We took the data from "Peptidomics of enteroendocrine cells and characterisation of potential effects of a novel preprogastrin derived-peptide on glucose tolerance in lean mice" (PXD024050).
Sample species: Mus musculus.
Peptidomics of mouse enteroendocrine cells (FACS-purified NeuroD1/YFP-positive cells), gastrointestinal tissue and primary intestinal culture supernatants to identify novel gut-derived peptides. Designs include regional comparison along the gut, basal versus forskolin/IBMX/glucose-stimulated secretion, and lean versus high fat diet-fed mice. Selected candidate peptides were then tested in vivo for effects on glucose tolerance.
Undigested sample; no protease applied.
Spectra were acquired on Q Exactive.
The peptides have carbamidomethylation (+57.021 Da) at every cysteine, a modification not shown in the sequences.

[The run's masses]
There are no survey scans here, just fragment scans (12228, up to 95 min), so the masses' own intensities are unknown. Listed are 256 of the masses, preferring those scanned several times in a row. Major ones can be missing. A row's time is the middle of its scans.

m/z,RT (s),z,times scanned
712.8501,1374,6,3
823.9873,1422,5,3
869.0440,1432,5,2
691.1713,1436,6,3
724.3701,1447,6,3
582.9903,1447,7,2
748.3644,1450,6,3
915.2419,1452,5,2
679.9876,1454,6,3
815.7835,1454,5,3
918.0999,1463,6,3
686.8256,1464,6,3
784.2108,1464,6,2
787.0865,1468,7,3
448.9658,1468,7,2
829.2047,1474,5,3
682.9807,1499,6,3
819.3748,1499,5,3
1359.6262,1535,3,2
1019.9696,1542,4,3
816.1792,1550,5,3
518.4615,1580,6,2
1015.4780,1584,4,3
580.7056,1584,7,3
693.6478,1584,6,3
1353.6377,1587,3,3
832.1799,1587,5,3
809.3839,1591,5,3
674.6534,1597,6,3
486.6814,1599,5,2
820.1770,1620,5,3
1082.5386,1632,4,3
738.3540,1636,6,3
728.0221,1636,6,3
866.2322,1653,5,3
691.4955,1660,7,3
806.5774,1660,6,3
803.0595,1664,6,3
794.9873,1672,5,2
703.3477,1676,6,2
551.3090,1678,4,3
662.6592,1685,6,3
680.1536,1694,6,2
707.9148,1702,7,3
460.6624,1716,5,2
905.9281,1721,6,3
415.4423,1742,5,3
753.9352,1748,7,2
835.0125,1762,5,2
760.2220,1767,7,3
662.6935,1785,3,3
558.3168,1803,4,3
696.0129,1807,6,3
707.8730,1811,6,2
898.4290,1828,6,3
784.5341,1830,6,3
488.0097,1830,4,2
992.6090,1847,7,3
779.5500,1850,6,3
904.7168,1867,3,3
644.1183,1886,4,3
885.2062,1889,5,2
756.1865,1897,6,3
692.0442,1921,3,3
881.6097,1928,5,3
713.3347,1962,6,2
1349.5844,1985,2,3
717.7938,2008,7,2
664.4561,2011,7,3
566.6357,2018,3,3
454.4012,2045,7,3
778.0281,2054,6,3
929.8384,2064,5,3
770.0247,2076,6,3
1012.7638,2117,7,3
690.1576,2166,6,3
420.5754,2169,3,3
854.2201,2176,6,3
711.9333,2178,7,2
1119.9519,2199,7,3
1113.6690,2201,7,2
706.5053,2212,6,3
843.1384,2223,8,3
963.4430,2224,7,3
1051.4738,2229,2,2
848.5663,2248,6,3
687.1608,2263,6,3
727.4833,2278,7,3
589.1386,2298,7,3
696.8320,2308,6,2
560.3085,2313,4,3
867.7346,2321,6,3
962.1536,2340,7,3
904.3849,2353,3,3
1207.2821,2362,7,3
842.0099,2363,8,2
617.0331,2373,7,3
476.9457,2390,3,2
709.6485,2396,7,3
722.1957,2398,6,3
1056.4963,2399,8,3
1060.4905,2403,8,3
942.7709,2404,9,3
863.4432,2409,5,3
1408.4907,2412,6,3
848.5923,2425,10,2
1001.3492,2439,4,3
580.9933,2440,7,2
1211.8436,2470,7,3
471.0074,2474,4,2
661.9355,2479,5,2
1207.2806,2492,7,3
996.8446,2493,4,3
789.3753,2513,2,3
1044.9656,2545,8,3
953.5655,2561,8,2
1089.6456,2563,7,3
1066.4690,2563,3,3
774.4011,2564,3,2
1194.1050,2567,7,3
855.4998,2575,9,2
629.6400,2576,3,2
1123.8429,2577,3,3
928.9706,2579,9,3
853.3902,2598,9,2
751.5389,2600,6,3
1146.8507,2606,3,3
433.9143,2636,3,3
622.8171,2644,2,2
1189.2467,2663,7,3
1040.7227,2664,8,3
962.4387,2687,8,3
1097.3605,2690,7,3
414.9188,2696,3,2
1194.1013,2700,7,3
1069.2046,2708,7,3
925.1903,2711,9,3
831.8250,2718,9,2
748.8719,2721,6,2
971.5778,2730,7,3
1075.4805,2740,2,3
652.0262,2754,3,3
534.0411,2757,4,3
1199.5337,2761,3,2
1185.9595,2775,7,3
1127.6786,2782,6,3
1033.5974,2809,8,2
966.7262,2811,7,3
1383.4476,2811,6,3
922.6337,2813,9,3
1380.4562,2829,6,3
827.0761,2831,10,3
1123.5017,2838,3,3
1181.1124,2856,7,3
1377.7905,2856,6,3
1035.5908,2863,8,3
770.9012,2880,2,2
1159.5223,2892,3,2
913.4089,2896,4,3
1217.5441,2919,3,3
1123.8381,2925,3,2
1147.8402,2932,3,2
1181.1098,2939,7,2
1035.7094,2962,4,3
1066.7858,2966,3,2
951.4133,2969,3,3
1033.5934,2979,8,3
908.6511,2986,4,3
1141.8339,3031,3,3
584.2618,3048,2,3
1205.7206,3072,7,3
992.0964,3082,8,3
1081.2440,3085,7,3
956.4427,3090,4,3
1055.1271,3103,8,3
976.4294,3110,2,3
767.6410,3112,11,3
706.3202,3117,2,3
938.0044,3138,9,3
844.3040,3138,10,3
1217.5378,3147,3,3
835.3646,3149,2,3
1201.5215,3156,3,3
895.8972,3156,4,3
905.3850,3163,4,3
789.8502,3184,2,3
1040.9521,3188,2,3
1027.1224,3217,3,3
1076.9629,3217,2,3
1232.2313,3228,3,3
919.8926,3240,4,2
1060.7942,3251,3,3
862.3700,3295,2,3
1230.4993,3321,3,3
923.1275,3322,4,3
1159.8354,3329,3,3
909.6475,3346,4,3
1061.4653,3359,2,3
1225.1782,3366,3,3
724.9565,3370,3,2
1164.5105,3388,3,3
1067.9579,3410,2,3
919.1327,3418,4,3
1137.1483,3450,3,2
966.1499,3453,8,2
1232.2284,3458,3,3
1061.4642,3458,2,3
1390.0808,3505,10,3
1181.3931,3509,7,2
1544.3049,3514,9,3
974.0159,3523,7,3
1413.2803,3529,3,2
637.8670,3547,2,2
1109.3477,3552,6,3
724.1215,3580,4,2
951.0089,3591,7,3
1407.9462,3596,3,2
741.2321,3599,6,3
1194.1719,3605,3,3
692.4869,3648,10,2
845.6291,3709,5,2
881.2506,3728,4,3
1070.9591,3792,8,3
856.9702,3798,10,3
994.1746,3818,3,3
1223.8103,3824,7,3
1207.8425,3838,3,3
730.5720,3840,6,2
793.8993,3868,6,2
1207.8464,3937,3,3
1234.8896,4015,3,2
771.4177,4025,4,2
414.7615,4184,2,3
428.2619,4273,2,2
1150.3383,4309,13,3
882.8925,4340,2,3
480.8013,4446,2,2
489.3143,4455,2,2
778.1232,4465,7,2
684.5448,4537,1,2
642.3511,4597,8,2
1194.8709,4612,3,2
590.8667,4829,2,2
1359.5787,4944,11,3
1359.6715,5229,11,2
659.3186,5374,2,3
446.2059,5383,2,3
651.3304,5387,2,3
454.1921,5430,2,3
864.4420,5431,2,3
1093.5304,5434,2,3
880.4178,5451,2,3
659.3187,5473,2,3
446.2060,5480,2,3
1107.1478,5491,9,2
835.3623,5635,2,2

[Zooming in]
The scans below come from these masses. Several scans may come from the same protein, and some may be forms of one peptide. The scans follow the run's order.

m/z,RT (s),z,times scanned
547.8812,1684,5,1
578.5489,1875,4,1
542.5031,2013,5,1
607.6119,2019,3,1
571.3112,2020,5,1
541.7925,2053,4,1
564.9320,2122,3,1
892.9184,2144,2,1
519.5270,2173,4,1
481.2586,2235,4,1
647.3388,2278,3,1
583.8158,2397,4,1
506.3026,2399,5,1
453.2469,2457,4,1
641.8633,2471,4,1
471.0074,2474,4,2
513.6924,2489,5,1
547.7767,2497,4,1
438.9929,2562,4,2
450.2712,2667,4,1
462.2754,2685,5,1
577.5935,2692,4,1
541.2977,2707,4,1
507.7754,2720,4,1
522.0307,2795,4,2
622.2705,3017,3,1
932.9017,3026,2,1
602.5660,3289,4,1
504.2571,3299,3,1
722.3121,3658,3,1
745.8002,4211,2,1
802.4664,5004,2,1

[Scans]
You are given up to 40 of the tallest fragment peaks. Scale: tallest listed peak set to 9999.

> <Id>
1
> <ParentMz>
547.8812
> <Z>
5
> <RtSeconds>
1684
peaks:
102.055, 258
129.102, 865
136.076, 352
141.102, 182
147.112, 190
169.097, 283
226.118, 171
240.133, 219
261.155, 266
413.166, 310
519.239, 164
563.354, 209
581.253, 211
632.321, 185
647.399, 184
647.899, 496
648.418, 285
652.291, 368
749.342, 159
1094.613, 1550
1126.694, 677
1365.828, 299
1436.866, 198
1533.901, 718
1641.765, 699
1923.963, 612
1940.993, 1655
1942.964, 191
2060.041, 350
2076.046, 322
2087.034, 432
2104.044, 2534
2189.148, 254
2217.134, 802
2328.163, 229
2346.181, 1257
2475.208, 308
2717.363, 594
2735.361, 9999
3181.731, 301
Call: RGVKRPREDHGRGYFEYIEENK [0.90]
Matched peaks:
y1 147.112
y2 261.155
y4 519.239
y5 632.321
y13 1641.765
b9 1094.613
b16 1940.993
b17 2104.044
b18 2217.134
b19 2346.181
b20 2475.208
y1-H2O 129.102
b16-NH3 1923.963
b17-NH3 2087.034
b19-H2O 2328.163
a17 2076.046
a18 2189.148
parent 2735.361
imm E 102.055
imm Y 136.076

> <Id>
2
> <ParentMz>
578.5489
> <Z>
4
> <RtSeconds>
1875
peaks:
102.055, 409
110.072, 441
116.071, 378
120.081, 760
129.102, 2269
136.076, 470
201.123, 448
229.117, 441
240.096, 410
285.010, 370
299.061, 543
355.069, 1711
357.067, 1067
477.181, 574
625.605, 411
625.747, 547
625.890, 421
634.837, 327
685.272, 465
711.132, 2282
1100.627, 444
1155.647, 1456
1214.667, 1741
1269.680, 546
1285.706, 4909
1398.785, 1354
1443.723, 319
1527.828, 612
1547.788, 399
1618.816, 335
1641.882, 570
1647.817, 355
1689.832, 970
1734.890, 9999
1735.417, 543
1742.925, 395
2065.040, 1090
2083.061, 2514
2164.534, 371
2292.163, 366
Call: LDPNETNEIANANSRQQIRK [0.90]
Matched peaks:
y9 1100.627
y10 1214.667
y11 1285.706
y12 1398.785
y13 1527.828
y14 1641.882
y15 1742.925
y18 2083.061
b2 229.117
y1-H2O 129.102
y11-NH3(2+) 634.837
y18-H2O 2065.040
a2 201.123
imm E 102.055

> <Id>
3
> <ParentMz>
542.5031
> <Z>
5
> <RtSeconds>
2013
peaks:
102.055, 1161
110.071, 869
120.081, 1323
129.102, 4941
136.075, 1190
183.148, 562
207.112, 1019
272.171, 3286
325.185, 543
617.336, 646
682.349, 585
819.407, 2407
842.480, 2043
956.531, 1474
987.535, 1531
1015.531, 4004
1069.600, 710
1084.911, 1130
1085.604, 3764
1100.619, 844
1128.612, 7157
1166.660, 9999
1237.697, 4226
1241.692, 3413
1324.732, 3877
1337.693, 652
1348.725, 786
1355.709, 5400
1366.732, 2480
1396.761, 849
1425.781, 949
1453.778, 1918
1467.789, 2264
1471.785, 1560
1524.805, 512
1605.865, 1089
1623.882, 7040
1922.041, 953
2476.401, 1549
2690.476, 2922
Call: RVAPEEHPVLLTEAPLNPKANREK [0.99]
Matched peaks:
y5 617.336
y7 842.480
y8 956.531
y9 1069.600
y10 1166.660
y11 1237.697
y12 1366.732
y13 1467.789
b6 682.349
b7 819.407
b9 1015.531
b10 1128.612
b11 1241.692
b13 1471.785
y1-H2O 129.102
y12-H2O 1348.725
b2-NH3(2+) 120.081
b12-H2O 1324.732
b13-H2O 1453.778
b14-H2O 1524.805
a9 987.535
a10 1100.619
internal PLN 325.185
imm E 102.055
imm H 110.071

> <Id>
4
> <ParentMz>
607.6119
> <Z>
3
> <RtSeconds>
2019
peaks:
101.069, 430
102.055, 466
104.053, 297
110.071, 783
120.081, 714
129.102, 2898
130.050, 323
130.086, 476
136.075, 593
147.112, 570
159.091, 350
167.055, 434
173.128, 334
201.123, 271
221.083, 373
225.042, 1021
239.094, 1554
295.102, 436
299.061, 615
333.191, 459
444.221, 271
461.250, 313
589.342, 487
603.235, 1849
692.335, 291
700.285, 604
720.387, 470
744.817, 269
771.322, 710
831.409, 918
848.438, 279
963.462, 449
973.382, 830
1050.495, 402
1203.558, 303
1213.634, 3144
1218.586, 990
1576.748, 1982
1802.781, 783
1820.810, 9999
Call: (+42.01)-SDSRDPASDQMKQWK [0.99]
Matched peaks:
y1 147.112
y2 333.191
y3 461.250
y4 589.342
y5 720.387
y6 848.438
y7 963.462
y8 1050.495
y10 1218.586
y13 1576.748
b1 130.050
b5 603.235
b6 700.285
b7 771.322
b9 973.382
b13(2+) 744.817
y1-H2O 129.102
y1-NH3 130.086
y3-NH3 444.221
y6-NH3 831.409
a1 102.055
parent 1820.810
imm Q 101.069
imm M 104.053
imm W 159.091

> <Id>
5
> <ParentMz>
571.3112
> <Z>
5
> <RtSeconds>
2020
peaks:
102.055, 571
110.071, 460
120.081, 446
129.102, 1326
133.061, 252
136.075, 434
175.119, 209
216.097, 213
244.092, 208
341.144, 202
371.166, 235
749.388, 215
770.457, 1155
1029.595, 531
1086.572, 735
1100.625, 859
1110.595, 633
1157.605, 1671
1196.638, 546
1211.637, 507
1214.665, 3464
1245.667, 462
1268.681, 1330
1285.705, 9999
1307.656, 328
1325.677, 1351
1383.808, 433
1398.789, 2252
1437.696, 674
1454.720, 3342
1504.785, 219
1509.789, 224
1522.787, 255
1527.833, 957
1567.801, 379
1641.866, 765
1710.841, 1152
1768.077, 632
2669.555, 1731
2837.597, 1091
Relative to scan 2, this peptide measures about 541.35 Da heavier. Recurring here: scan 2's y9, y10, y11, y12, y13 and y14. Moved by the same mass: that scan's b2 to 770.457 (b6 here).
Call: KKVWLDPNETNEIANANSRQQIRK [0.90]
Matched peaks:
y8 1029.595
y9 1100.625
y10 1214.665
y11 1285.705
y12 1398.789
y13 1527.833
y14 1641.866
b2(2+) 129.102
b6 770.457
b9 1110.595
b10 1211.637
b11 1325.677
b12 1454.720
b13 1567.801
y11-NH3 1268.681
b11-H2O 1307.656
b12-NH3 1437.696
internal TN 216.097
internal NE 244.092
internal PNE 341.144
internal ANAN 371.166
imm E 102.055

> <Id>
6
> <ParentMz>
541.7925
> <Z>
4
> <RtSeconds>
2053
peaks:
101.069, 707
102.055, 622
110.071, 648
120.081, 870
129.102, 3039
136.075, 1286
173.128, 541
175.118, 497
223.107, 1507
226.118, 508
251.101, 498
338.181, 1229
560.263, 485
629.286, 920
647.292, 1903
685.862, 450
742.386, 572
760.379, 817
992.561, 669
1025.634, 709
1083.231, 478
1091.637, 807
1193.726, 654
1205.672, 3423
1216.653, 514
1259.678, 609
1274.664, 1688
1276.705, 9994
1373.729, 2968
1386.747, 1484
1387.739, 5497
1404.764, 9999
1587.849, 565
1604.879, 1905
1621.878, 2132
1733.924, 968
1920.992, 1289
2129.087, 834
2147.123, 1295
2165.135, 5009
Call: NKSTESLQANVQRLKEYR [0.98]
Matched peaks:
y1 175.118
y2 338.181
y7 992.561
y8 1091.637
y9 1205.672
y10 1276.705
y11 1404.764
y13 1604.879
y14 1733.924
b5 560.263
b6 647.292
b7 760.379
y10-NH3 1259.678
y11-H2O 1386.747
y11-NH3 1387.739
y13-NH3 1587.849
b2-NH3 226.118
b6-H2O 629.286
imm E 102.055
imm Y 136.075

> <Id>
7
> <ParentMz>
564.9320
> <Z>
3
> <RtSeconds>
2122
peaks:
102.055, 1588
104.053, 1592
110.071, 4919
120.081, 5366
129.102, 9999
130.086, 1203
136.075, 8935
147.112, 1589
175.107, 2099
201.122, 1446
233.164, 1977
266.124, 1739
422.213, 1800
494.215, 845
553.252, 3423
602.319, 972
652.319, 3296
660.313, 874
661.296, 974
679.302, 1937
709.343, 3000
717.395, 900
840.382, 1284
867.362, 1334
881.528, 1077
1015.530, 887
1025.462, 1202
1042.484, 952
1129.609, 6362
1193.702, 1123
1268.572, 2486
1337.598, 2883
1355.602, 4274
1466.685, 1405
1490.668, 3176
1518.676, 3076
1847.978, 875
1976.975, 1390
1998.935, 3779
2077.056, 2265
Call: HQGVMVGMGQKDSYVG [0.99]
Matched peaks:
y2 175.107
b2 266.124
b4 422.213
b5 553.252
b6 652.319
b7 709.343
b8 840.382
b10 1025.462
b12 1268.572
b13 1355.602
b14 1518.676
b13-H2O 1337.598
imm M 104.053
imm H 110.071
imm Y 136.075

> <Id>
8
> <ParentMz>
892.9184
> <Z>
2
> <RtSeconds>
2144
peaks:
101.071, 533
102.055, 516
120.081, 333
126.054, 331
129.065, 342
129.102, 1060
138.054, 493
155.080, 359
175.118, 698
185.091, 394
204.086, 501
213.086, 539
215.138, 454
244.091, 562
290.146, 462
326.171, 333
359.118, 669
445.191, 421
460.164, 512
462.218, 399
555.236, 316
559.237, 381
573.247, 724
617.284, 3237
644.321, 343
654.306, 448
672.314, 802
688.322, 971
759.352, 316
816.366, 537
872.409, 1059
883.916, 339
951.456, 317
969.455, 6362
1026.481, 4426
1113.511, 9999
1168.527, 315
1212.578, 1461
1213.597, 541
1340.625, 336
Call: LTDDQVSGPPSAPTEDR [0.99]
Matched peaks:
y1 175.118
y2 290.146
y5 617.284
y6 688.322
y8 872.409
y9 969.455
y10 1026.481
y11 1113.511
y12 1212.578
y13 1340.625
b2 215.138
b4 445.191
b5 573.247
b6 672.314
b7 759.352
b8 816.366
b12 1168.527
y9-H2O 951.456
b5-H2O 555.236
b6-H2O 654.306
a6 644.321
parent-H2O(2+) 883.916
internal GP 155.080
internal PS 185.091
internal DQ 244.091
internal DDQ 359.118
internal TDDQ 460.164
imm Q 101.071
imm E 102.055

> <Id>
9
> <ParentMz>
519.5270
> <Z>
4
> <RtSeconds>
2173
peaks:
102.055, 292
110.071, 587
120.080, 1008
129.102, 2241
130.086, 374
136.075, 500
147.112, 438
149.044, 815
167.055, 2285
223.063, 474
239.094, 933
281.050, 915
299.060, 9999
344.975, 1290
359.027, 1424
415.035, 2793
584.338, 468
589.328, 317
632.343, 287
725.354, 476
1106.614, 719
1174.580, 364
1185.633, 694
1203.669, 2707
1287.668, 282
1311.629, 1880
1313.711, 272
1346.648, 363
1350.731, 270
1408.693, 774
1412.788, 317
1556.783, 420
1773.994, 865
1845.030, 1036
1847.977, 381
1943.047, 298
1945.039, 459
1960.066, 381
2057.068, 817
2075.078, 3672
Call: DDAPRAVFPSIVGRPRHQG [0.90]
Matched peaks:
y10 1106.614
y11 1203.669
y12 1350.731
y16 1773.994
y17 1845.030
y18 1960.066
b7 725.354
y18-NH3 1943.047
parent 2075.078
imm H 110.071
imm F 120.080

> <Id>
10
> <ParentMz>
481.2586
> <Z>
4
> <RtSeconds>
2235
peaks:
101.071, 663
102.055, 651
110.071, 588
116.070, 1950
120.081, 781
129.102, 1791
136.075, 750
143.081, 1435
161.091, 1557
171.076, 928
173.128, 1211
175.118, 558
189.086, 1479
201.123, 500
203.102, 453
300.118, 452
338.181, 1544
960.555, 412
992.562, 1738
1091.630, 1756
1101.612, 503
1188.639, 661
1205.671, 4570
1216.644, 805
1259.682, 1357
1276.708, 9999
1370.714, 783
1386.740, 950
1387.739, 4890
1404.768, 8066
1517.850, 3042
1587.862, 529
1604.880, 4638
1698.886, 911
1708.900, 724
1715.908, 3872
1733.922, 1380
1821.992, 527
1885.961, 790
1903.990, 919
Compared with scan 6, the neutral mass is about 242.14 Da lighter. Shared peaks include scan 6's y2, y7, y8, y9, y10, y11, y13 and y14.
Call: STESLQANVQRLKEYR [0.99]
Matched peaks:
y1 175.118
y2 338.181
y7 992.562
y8 1091.630
y9 1205.671
y10 1276.708
y11 1404.768
y12 1517.850
y13 1604.880
y14 1733.922
b2 189.086
y9-NH3 1188.639
y10-NH3 1259.682
y11-NH3 1387.739
y13-NH3 1587.862
y14-H2O 1715.908
b2-H2O 171.076
b3-H2O 300.118
a2 161.091
internal SL-CO 173.128
internal SL 201.123
imm Q 101.071
imm E 102.055
imm Y 136.075

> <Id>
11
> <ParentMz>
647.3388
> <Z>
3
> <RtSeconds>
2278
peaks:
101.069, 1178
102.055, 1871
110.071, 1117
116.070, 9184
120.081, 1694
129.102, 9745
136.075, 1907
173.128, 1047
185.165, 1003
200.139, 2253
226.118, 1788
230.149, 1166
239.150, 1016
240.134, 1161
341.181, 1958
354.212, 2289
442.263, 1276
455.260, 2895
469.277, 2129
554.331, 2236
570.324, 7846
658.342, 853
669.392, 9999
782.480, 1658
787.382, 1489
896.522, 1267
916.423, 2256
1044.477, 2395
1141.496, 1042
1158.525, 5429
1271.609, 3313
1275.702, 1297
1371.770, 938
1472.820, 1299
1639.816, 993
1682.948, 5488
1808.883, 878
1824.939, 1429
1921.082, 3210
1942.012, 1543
Call: AKEIESEEQNLVTKGPAP [0.99]
Matched peaks:
y1 116.070
y4 341.181
y5 469.277
y6 570.324
y7 669.392
y8 782.480
y9 896.522
b2 200.139
b4 442.263
b6 658.342
b7 787.382
b8 916.423
b9 1044.477
b10 1158.525
b11 1271.609
b17 1824.939
b10-NH3 1141.496
b15-NH3 1639.816
internal GPA 226.118
internal TK 230.149
internal KGPA 354.212
internal QNLV 455.260
imm E 102.055

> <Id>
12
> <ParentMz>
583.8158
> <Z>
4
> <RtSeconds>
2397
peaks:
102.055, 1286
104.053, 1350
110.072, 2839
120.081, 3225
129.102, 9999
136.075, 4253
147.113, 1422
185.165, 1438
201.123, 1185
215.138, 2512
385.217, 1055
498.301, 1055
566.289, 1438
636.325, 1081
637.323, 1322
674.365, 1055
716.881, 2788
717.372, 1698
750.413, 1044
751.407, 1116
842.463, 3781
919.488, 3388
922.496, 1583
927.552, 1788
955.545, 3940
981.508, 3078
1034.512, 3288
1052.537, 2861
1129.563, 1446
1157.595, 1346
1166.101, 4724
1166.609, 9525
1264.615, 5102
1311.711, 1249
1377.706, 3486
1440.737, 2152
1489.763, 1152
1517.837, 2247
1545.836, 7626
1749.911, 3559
Call: IKKLEDDILVMDDQNSKLSK [0.90]
Matched peaks:
y1 147.113
y8 919.488
y9 1034.512
y11 1264.615
y12 1377.706
b7 842.463
b8 955.545
y1-H2O 129.102
a8 927.552
imm E 102.055
imm M 104.053

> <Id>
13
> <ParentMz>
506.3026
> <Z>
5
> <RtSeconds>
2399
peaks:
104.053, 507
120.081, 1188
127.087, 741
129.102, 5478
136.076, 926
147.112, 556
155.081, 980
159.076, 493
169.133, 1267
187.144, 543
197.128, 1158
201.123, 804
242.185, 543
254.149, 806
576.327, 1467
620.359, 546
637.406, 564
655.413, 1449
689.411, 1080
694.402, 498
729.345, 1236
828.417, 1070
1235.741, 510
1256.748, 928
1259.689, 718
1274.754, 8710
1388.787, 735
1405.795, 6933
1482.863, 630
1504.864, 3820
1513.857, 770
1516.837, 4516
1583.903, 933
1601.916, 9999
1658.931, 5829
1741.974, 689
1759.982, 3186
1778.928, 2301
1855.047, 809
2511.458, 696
Call: LKLATQLTGPVMPIRNVYKKEK [0.90]
Matched peaks:
y1 147.112
y10 1274.754
y11 1405.795
y12 1504.864
y13 1601.916
y14 1658.931
y15 1759.982
b2 242.185
b6 655.413
y1-H2O 129.102
y10-H2O 1256.748
y11-H2O(2+) 694.402
y13-H2O 1583.903
y15-H2O 1741.974
y16-H2O 1855.047
b3-H2O(2+) 169.133
b6-H2O 637.406
internal GP-CO 127.087
internal GP 155.081
internal TG 159.076
internal PV 197.128
internal GPV 254.149
imm M 104.053
imm Y 136.076

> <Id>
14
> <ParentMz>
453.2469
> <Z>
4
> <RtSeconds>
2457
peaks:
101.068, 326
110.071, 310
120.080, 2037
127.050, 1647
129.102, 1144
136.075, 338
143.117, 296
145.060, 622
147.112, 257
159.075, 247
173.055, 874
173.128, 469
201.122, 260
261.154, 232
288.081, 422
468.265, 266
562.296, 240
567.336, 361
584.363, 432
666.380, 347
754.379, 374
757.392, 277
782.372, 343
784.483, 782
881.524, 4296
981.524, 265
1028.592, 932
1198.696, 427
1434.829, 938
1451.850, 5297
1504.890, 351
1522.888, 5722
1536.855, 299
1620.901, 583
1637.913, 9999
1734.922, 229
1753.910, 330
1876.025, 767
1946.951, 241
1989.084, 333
Call: GDDAPRAVFPSIVGRPR [0.99]
Matched peaks:
y5 584.363
y8 881.524
y9 1028.592
y11 1198.696
y13 1451.850
y14 1522.888
y15 1637.913
b2 173.055
b3 288.081
b8 782.372
y4-NH3 468.265
y5-NH3 567.336
y13-NH3 1434.829
y14-H2O 1504.890
y15-NH3 1620.901
y16-H2O 1734.922
a2 145.060
a8 754.379
internal SI-CO 173.128
internal SI 201.122
imm F 120.080

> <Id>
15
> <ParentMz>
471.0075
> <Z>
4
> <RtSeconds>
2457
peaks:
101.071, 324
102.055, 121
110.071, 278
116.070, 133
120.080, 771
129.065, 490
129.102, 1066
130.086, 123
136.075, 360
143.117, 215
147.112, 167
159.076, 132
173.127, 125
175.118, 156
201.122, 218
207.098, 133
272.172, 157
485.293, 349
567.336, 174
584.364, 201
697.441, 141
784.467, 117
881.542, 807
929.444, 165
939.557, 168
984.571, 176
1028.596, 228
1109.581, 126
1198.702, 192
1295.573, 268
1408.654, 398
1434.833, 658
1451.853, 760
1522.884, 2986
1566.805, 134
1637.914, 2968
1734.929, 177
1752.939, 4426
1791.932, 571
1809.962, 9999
Relative to scan 14, the neutral mass is about 71.04 Da heavier. The peaks in common include scan 14's y5, y9, y11, y13, y14 and y15.
Call: AGDDAPRAVFPSIVGRPR [0.99]
Matched peaks:
y1 175.118
y2 272.172
y4 485.293
y5 584.364
y6 697.441
y7 784.467
y9 1028.596
y11 1198.702
y13 1451.853
y14 1522.884
y15 1637.914
y16 1752.939
y17 1809.962
b2 129.065
y5-NH3 567.336
y13-NH3 1434.833
y16-H2O 1734.929
a2 101.071
internal SI-CO 173.127
internal SI 201.122
imm F 120.080

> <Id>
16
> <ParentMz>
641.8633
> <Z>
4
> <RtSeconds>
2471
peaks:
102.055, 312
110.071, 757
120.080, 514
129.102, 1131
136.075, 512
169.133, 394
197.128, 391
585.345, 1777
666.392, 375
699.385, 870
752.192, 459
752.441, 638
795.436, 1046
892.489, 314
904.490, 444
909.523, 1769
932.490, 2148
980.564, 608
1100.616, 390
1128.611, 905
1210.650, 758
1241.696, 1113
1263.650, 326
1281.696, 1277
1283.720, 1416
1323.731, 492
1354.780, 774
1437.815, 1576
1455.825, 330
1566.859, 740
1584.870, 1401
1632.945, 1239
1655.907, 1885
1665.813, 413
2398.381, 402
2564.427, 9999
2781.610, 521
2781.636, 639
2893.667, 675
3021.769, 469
Call: LRVAPEEHPVLLTEAPLNPKANR [0.99]
Matched peaks:
y5 585.345
y6 699.385
y8 909.523
y9 980.564
y11 1210.650
y12 1323.731
y15 1632.945
b6 666.392
b7 795.436
b8 932.490
b10 1128.611
b11 1241.696
b12 1354.780
b13 1455.825
b14 1584.870
b15 1655.907
y8-NH3 892.489
b13-H2O 1437.815
b14-H2O 1566.859
a10 1100.616
parent 2564.427
internal PV-CO 169.133
internal PV 197.128
imm E 102.055
imm H 110.071

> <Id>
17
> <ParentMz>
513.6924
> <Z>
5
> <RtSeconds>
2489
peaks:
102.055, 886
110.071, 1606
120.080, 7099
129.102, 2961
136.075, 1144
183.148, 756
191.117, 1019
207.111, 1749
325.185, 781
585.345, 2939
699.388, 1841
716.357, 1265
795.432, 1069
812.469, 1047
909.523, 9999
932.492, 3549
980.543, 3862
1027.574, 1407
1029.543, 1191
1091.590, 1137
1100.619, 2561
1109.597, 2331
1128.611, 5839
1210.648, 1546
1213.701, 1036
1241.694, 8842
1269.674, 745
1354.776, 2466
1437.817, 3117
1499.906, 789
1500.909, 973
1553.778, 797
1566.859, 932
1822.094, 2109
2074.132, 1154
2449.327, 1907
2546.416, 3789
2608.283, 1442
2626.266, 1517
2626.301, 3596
The same neutral mass as scan 16, at another charge and at about the same time. The peaks in common include that scan's b8, b10, b11, b12, y5, y6, y8 and y11.
Call: LRVAPEEHPVLLTEAPLNPKANR [0.99]
Matched peaks:
y5 585.345
y6 699.388
y7 812.469
y8 909.523
y10 1109.597
y11 1210.648
b7 795.432
b8 932.492
b9 1029.543
b10 1128.611
b11 1241.694
b12 1354.776
y10-H2O 1091.590
b6-NH3(2+) 325.185
b13-H2O 1437.817
b14-H2O 1566.859
a10 1100.619
a11 1213.701
imm E 102.055
imm H 110.071

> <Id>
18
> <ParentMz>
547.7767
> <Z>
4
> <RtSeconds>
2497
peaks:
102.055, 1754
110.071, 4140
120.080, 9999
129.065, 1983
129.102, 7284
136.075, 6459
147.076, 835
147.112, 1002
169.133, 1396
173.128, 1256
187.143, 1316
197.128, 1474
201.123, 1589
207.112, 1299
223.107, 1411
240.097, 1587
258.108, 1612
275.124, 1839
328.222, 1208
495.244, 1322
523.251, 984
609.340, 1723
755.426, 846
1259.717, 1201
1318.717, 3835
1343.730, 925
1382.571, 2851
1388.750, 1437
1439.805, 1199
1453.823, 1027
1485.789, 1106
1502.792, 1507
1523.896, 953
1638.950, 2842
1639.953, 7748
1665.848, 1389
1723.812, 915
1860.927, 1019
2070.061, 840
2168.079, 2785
Call: HHTFYNELRVAPEEHPVL [0.90]
Matched peaks:
y3 328.222
y11 1259.717
y12 1388.750
y13 1502.792
y14 1665.848
b2 275.124
b14 1723.812
imm E 102.055
imm H 110.071
imm F 120.080
imm Y 136.075

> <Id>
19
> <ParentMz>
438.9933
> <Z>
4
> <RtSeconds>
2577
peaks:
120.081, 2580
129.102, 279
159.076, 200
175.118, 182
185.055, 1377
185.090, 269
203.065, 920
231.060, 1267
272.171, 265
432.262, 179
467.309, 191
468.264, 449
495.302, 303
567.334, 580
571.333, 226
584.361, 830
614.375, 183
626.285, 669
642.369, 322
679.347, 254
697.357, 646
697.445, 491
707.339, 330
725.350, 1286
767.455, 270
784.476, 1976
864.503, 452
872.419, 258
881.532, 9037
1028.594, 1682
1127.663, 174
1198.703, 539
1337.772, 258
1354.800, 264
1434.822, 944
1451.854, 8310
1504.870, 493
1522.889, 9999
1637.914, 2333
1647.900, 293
Relative to scan 14, the neutral mass is about 57.01 Da lighter. Recurring here: that scan's y5, y8, y9, y11, y13, y14 and y15. Shifted by that mass: that scan's b3 to 231.060 (b2 here), b8 to 725.350 (b7 here).
Call: DDAPRAVFPSIVGRPR [0.99]
Matched peaks:
y1 175.118
y2 272.171
y5 584.361
y6 697.445
y7 784.476
y8 881.532
y9 1028.594
y10 1127.663
y11 1198.703
y12 1354.800
y13 1451.854
y14 1522.889
y15 1637.914
b2 231.060
b6 626.285
b7 725.350
b8 872.419
y4-NH3 468.264
y5-NH3 567.334
y7-NH3 767.455
y8-NH3 864.503
y8-H2O(2+) 432.262
y12-NH3 1337.772
y13-NH3 1434.822
y14-H2O 1504.870
b7-H2O 707.339
a2 203.065
a7 697.357
internal PS 185.090
internal PRAVF 571.333
imm F 120.081

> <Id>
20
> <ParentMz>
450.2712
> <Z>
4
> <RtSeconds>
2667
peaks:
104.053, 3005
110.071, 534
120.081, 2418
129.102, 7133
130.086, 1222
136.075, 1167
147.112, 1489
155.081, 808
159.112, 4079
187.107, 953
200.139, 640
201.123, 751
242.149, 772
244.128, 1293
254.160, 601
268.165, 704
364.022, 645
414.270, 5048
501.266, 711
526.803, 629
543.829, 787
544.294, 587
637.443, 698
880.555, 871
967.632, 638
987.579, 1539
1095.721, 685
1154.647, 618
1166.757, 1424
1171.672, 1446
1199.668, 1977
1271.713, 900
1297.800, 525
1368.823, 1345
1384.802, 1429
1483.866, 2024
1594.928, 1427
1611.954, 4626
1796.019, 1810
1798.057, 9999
Call: SVKDAMAKIQAKIPGLK [0.99]
Matched peaks:
y1 147.112
y3(2+) 159.112
y4 414.270
y9 967.632
y10 1095.721
y11 1166.757
y12 1297.800
y14 1483.866
y15 1611.954
b2 187.107
b5 501.266
b12 1271.713
b13 1384.802
y1-H2O 129.102
y1-NH3 130.086
y15-NH3 1594.928
parent 1798.057
internal PG 155.081
internal AK 200.139
internal IQ 242.149
internal KD 244.128
internal IPG 268.165
imm M 104.053

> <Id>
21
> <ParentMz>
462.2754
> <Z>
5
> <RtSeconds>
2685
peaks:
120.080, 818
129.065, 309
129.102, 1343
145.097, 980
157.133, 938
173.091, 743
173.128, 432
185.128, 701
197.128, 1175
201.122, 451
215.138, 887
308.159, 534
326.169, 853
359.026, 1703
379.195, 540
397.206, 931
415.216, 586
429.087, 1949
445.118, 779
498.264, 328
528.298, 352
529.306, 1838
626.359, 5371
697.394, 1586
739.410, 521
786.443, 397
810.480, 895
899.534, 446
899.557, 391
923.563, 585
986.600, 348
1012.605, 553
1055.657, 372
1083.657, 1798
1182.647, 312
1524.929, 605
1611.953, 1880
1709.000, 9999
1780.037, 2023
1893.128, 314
Call: EITALAPSTMKIKIIAPPERK [0.99]
Matched peaks:
y4 529.306
y5 626.359
y6 697.394
y7 810.480
y8 923.563
y13 1524.929
y14 1611.953
y15 1709.000
y16 1780.037
y17 1893.128
b4 415.216
b5 528.298
y1-H2O 129.102
b3-H2O 326.169
b4-H2O 397.206
a2 215.138
internal TA-CO 145.097
internal AL-CO 157.133
internal TA 173.091
internal AL 185.128

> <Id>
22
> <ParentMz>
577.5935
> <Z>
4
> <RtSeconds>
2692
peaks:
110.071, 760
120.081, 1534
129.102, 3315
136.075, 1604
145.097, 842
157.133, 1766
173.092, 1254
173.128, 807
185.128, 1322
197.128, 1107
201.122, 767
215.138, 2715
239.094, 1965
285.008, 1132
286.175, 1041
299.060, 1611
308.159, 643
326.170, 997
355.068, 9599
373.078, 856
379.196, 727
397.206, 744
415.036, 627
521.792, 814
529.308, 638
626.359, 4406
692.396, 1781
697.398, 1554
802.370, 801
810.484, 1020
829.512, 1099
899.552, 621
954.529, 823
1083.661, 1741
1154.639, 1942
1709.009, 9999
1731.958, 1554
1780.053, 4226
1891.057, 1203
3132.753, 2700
The same neutral mass as scan 21, in a different charge state and at about the same time. Shared peaks include that scan's y4, y5, y6, y7, y15 and y16.
Call: EITALAPSTMKIKIIAPPERK [0.90]
Matched peaks:
y4 529.308
y5 626.359
y6 697.398
y7 810.484
y15 1709.009
y16 1780.053
y1-H2O 129.102
b3-H2O 326.170
b4-H2O 397.206
a2 215.138
internal ITA 286.175

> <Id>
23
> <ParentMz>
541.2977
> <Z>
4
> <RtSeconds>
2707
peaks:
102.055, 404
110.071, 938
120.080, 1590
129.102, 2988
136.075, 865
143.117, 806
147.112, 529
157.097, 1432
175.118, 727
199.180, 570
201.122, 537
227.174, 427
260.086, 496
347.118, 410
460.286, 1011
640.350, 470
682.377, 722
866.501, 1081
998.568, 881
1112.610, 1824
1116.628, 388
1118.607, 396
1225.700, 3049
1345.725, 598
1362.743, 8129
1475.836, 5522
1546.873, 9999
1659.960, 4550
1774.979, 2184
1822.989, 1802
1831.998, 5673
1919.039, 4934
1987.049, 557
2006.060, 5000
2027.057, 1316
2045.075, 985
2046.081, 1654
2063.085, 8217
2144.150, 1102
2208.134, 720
Call: VGSSGDIALHLNPRIGDSVVR [0.99]
Matched peaks:
y1 175.118
y4 460.286
y9 998.568
y10 1112.610
y11 1225.700
y12 1362.743
y13 1475.836
y14 1546.873
y15 1659.960
y16 1774.979
y17 1831.998
y18 1919.039
y18(3+) 640.350
y19 2006.060
y20 2063.085
b2 157.097
y12-NH3 1345.725
y20-H2O 2045.075
y20-NH3 2046.081
a2 129.102
internal SGD 260.086
internal SSGD 347.118
imm H 110.071

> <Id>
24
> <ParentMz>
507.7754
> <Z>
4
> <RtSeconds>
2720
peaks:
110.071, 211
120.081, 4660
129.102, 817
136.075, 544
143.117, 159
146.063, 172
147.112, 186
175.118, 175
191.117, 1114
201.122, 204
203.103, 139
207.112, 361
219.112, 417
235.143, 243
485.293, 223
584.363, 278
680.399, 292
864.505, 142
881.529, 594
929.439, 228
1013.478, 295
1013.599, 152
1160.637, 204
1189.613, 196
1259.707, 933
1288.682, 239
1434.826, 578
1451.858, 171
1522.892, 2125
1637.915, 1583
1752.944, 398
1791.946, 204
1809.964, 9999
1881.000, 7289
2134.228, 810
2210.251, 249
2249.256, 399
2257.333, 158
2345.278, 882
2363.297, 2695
Relative to scan 15, the neutral mass is about 147.07 Da heavier. Recurring here: that scan's y1, y4, y5, y13, y14, y15, y16 and y17.
Call: FAGDDAPRAVFPSIVGRPR [0.99]
Matched peaks:
y1 175.118
y4 485.293
y5 584.363
y8 881.529
y13 1451.858
y14 1522.892
y15 1637.915
y16 1752.944
y17 1809.964
y18 1881.000
b2 219.112
y8-NH3 864.505
y13-NH3 1434.826
y17-H2O 1791.946
a2 191.117
internal SI 201.122
imm F 120.081

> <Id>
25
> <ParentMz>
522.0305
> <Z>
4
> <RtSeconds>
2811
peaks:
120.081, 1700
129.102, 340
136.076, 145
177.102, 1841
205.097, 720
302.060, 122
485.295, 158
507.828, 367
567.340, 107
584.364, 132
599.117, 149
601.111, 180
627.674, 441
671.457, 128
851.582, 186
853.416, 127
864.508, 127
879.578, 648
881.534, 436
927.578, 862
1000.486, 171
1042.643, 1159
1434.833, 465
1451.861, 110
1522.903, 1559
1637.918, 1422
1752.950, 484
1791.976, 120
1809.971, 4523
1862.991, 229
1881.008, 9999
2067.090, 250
Relative to scan 24, the neutral mass is about 57.02 Da heavier. Recurring here: scan 24's y5, y8, y13, y14, y15, y16, y17 and y18.
Call: GFAGDDAPRAVFPSIVGRPR [0.90]
Matched peaks:
y4 485.295
y5 584.364
y8 881.534
y13 1451.861
y14 1522.903
y15 1637.918
y16 1752.950
y17 1809.971
y18 1881.008
y18(3+) 627.674
b2 205.097
y5-NH3 567.340
y8-NH3 864.508
y13-NH3 1434.833
y17-H2O 1791.976
y18-H2O 1862.991
a2 177.102
imm F 120.081

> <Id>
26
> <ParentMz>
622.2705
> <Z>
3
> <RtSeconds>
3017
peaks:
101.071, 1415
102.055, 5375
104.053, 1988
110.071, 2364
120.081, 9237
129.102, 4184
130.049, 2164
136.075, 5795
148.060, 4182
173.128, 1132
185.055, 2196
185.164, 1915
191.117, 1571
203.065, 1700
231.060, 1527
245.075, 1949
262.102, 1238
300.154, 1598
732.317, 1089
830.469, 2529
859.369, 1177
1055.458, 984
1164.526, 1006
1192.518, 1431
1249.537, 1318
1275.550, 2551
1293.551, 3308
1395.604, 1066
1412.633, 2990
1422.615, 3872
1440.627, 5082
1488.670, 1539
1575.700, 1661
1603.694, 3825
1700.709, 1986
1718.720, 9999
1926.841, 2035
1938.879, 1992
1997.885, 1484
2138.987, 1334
Call: DDMEKIWHHTFYNE [0.99]
Matched peaks:
y1 148.060
y2 262.102
b2 231.060
b6 732.317
b8 1055.458
b9 1192.518
b10 1293.551
b11 1440.627
b12 1603.694
b13(2+) 859.369
y1-H2O 130.049
y2-NH3 245.075
b10-H2O 1275.550
b11-H2O 1422.615
b13-NH3 1700.709
a2 203.065
a9 1164.526
a11 1412.633
a12 1575.700
imm E 102.055
imm M 104.053
imm H 110.071
imm F 120.081
imm Y 136.075

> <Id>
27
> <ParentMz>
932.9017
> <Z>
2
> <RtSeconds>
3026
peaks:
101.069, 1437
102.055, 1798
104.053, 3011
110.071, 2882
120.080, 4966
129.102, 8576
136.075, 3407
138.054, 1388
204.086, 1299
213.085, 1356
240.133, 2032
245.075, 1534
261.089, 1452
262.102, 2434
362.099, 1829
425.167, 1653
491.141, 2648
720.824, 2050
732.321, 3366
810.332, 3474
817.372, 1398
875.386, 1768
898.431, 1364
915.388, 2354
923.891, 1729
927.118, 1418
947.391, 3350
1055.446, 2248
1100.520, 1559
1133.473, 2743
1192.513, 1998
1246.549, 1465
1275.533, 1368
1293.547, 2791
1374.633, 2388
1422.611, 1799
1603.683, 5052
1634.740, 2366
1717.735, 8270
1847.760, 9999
Same neutral mass as scan 26, at another charge and at about the same time. Recurring here: scan 26's b6, b8, b9, b10, b12 and y2.
Call: DDMEKIWHHTFYNE [0.99]
Matched peaks:
y2 262.102
y3 425.167
y6 810.332
y7 947.391
y8 1133.473
y9 1246.549
y10 1374.633
y12 1634.740
y13(2+) 875.386
b3 362.099
b4 491.141
b6 732.321
b8 1055.446
b9 1192.513
b10 1293.547
b11(2+) 720.824
b12 1603.683
b13 1717.735
y2-NH3 245.075
b10-H2O 1275.533
b11-H2O 1422.611
parent-H2O(2+) 923.891
internal ME 261.089
imm E 102.055
imm M 104.053
imm H 110.071
imm F 120.080
imm Y 136.075

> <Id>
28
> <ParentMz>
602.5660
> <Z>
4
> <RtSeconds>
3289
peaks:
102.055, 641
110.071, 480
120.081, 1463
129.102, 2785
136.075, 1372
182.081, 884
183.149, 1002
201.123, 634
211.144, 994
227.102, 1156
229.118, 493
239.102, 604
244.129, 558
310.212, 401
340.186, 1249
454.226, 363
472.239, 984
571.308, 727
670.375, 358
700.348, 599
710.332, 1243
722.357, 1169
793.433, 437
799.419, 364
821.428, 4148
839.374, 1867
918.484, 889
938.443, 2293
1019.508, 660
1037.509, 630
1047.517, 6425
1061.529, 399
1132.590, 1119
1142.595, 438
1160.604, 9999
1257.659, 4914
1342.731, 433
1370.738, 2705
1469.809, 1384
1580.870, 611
Call: GHRIEEVPELPLVVEDKVEGY [0.99]
Matched peaks:
y1 182.081
y2 239.102
y6 710.332
y7 839.374
y8 938.443
y9 1037.509
b6 722.357
b7 821.428
b8 918.484
b9 1047.517
b10 1160.604
b11 1257.659
b12 1370.738
b13 1469.809
y9-H2O 1019.508
y10-H2O 1132.590
y12-H2O 1342.731
b10-H2O 1142.595
a7 793.433
internal LP-CO 183.149
internal EV-CO 201.123
internal LP 211.144
internal PE 227.102
internal EV 229.118
internal DK 244.129
internal PLV 310.212
internal PEL 340.186
internal VEDK 472.239
imm E 102.055
imm H 110.071
imm Y 136.075

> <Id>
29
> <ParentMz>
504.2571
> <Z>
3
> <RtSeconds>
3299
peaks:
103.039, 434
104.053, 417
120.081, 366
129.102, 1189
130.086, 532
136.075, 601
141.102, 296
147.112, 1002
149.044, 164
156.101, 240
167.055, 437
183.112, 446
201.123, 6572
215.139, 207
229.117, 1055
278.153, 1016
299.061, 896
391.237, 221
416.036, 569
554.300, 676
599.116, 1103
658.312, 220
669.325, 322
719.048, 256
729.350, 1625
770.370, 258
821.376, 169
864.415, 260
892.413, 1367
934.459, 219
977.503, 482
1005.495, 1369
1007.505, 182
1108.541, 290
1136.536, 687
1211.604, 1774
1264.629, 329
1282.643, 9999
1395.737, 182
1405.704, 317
Call: DLAGRDLTDYLMK [0.99]
Matched peaks:
y1 147.112
y2 278.153
y3 391.237
y4 554.300
y5 669.325
y6 770.370
y10 1211.604
y11 1282.643
y12 1395.737
b2 229.117
y1-H2O 129.102
y1-NH3 130.086
y11-H2O 1264.629
a2 201.123
internal LT 215.139
imm M 104.053
imm Y 136.075

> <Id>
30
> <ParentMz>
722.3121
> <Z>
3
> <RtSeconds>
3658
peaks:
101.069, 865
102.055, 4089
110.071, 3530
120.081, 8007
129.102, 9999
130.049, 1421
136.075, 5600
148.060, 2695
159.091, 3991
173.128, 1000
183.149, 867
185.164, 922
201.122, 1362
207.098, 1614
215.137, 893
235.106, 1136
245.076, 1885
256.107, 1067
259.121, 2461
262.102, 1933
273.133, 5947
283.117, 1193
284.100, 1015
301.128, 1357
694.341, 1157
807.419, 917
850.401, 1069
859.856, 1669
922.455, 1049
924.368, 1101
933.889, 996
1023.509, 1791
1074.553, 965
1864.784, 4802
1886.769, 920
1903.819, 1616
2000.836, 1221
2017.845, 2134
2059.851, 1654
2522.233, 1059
Compared with scan 26, this peptide measures about 300.12 Da heavier. The peaks in common include scan 26's y1 and y2. Shifted by that mass: scan 26's b12 to 1903.819 (b14 here).
Call: NWDDMEKIWHHTFYNE [0.60]
Matched peaks:
y1 148.060
y2 262.102
y14 1864.784
b2 301.128
b14 1903.819
b15 2017.845
y1-H2O 130.049
y2-NH3 245.076
b2-H2O 283.117
b2-NH3 284.100
b14-NH3 1886.769
b15-NH3 2000.836
a2 273.133
imm E 102.055
imm H 110.071
imm F 120.081
imm Y 136.075
imm W 159.091

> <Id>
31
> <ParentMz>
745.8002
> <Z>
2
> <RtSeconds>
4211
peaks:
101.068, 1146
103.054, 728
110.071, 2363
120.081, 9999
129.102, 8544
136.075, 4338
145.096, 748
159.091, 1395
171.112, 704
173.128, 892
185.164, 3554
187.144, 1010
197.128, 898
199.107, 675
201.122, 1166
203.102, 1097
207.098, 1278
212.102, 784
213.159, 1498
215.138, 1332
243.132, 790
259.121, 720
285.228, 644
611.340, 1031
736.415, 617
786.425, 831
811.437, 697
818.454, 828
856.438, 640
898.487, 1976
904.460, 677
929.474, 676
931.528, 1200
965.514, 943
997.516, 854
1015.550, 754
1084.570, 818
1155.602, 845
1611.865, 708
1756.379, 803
Call: not identified

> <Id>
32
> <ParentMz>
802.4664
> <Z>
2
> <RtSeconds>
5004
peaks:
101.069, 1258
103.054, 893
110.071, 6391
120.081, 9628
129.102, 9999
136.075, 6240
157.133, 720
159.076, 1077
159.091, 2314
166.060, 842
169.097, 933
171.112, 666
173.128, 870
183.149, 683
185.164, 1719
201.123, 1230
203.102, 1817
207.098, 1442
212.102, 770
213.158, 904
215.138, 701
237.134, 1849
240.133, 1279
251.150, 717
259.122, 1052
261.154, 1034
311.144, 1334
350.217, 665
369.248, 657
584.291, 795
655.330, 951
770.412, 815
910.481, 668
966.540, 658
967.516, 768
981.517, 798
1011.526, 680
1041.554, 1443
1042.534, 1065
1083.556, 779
Call: unidentified

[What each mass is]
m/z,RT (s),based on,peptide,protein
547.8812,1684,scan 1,RGVKRPREDHGRGYFEYIEENK,Hnrnpu
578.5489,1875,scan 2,LDPNETNEIANANSRQQIRK,Rpl19
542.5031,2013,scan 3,RVAPEEHPVLLTEAPLNPKANREK,Actb (or a close relative)
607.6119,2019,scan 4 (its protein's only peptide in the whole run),(+42.01)-SDSRDPASDQMKQWK,Cat (rests on one peptide)
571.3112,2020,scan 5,KKVWLDPNETNEIANANSRQQIRK,Rpl19
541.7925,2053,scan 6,NKSTESLQANVQRLKEYR,Rpl13
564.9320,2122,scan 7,HQGVMVGMGQKDSYVG,Actb (or a close relative)
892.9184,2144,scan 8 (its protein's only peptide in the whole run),LTDDQVSGPPSAPTEDR,Tfg (rests on one peptide)
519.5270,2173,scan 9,DDAPRAVFPSIVGRPRHQG,Actb (or a close relative)
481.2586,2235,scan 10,STESLQANVQRLKEYR,Rpl13
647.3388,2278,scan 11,AKEIESEEQNLVTKGPAP,Lbr
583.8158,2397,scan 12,IKKLEDDILVMDDQNSKLSK,Myh11
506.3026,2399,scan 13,LKLATQLTGPVMPIRNVYKKEK,Rpl13
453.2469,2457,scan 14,GDDAPRAVFPSIVGRPR,Actb (or a close relative)
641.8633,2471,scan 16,LRVAPEEHPVLLTEAPLNPKANR,Actb (or a close relative)
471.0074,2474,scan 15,AGDDAPRAVFPSIVGRPR,Actb (or a close relative)
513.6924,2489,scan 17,LRVAPEEHPVLLTEAPLNPKANR,Actb (or a close relative)
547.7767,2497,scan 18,HHTFYNELRVAPEEHPVL,Actb (or a close relative)
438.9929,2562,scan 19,DDAPRAVFPSIVGRPR,Actb (or a close relative)
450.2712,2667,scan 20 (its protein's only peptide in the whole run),SVKDAMAKIQAKIPGLK,Rtn4 (rests on one peptide)
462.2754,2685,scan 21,EITALAPSTMKIKIIAPPERK,Actb (or a close relative)
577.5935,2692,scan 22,EITALAPSTMKIKIIAPPERK,Actb (or a close relative)
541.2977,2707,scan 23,VGSSGDIALHLNPRIGDSVVR,Lgals4
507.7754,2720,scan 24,FAGDDAPRAVFPSIVGRPR,Actb (or a close relative)
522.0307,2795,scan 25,GFAGDDAPRAVFPSIVGRPR,Actb (or a close relative)
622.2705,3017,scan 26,DDMEKIWHHTFYNE,Actb (or a close relative)
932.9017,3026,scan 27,DDMEKIWHHTFYNE,Actb (or a close relative)
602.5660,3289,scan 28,GHRIEEVPELPLVVEDKVEGY,Rpl4
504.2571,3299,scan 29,DLAGRDLTDYLMK,Actb (or a close relative)
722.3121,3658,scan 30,NWDDMEKIWHHTFYNE (uncertain),"Actb (or a close relative), if the peptide is right"
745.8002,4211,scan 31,unlabelled,-
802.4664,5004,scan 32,unlabelled,-

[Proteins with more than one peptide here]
- Scans 2 and 5: 2 peptides of Large ribosomal subunit protein eL19 (Rpl19, P84099). These scans cover residues 20-43 of its 196 residues.
- Scans 3, 7, 9, 14, 15, 16, 17, 18, 19, 21, 22, 24, 25, 26, 27 and 29: 13 peptides of Actin, cytoplasmic 1 (Actb, P60710). These scans cover residues 20-55, 80-118, 179-191 and 316-336 of its 375 residues. Each could also come from a close relative. Scan 30 may belong here too.
- Scans 6, 10 and 13: 3 peptides of Large ribosomal subunit protein eL13 (Rpl13, P47963). These scans cover residues 104-121 and 144-165 of its 211 residues.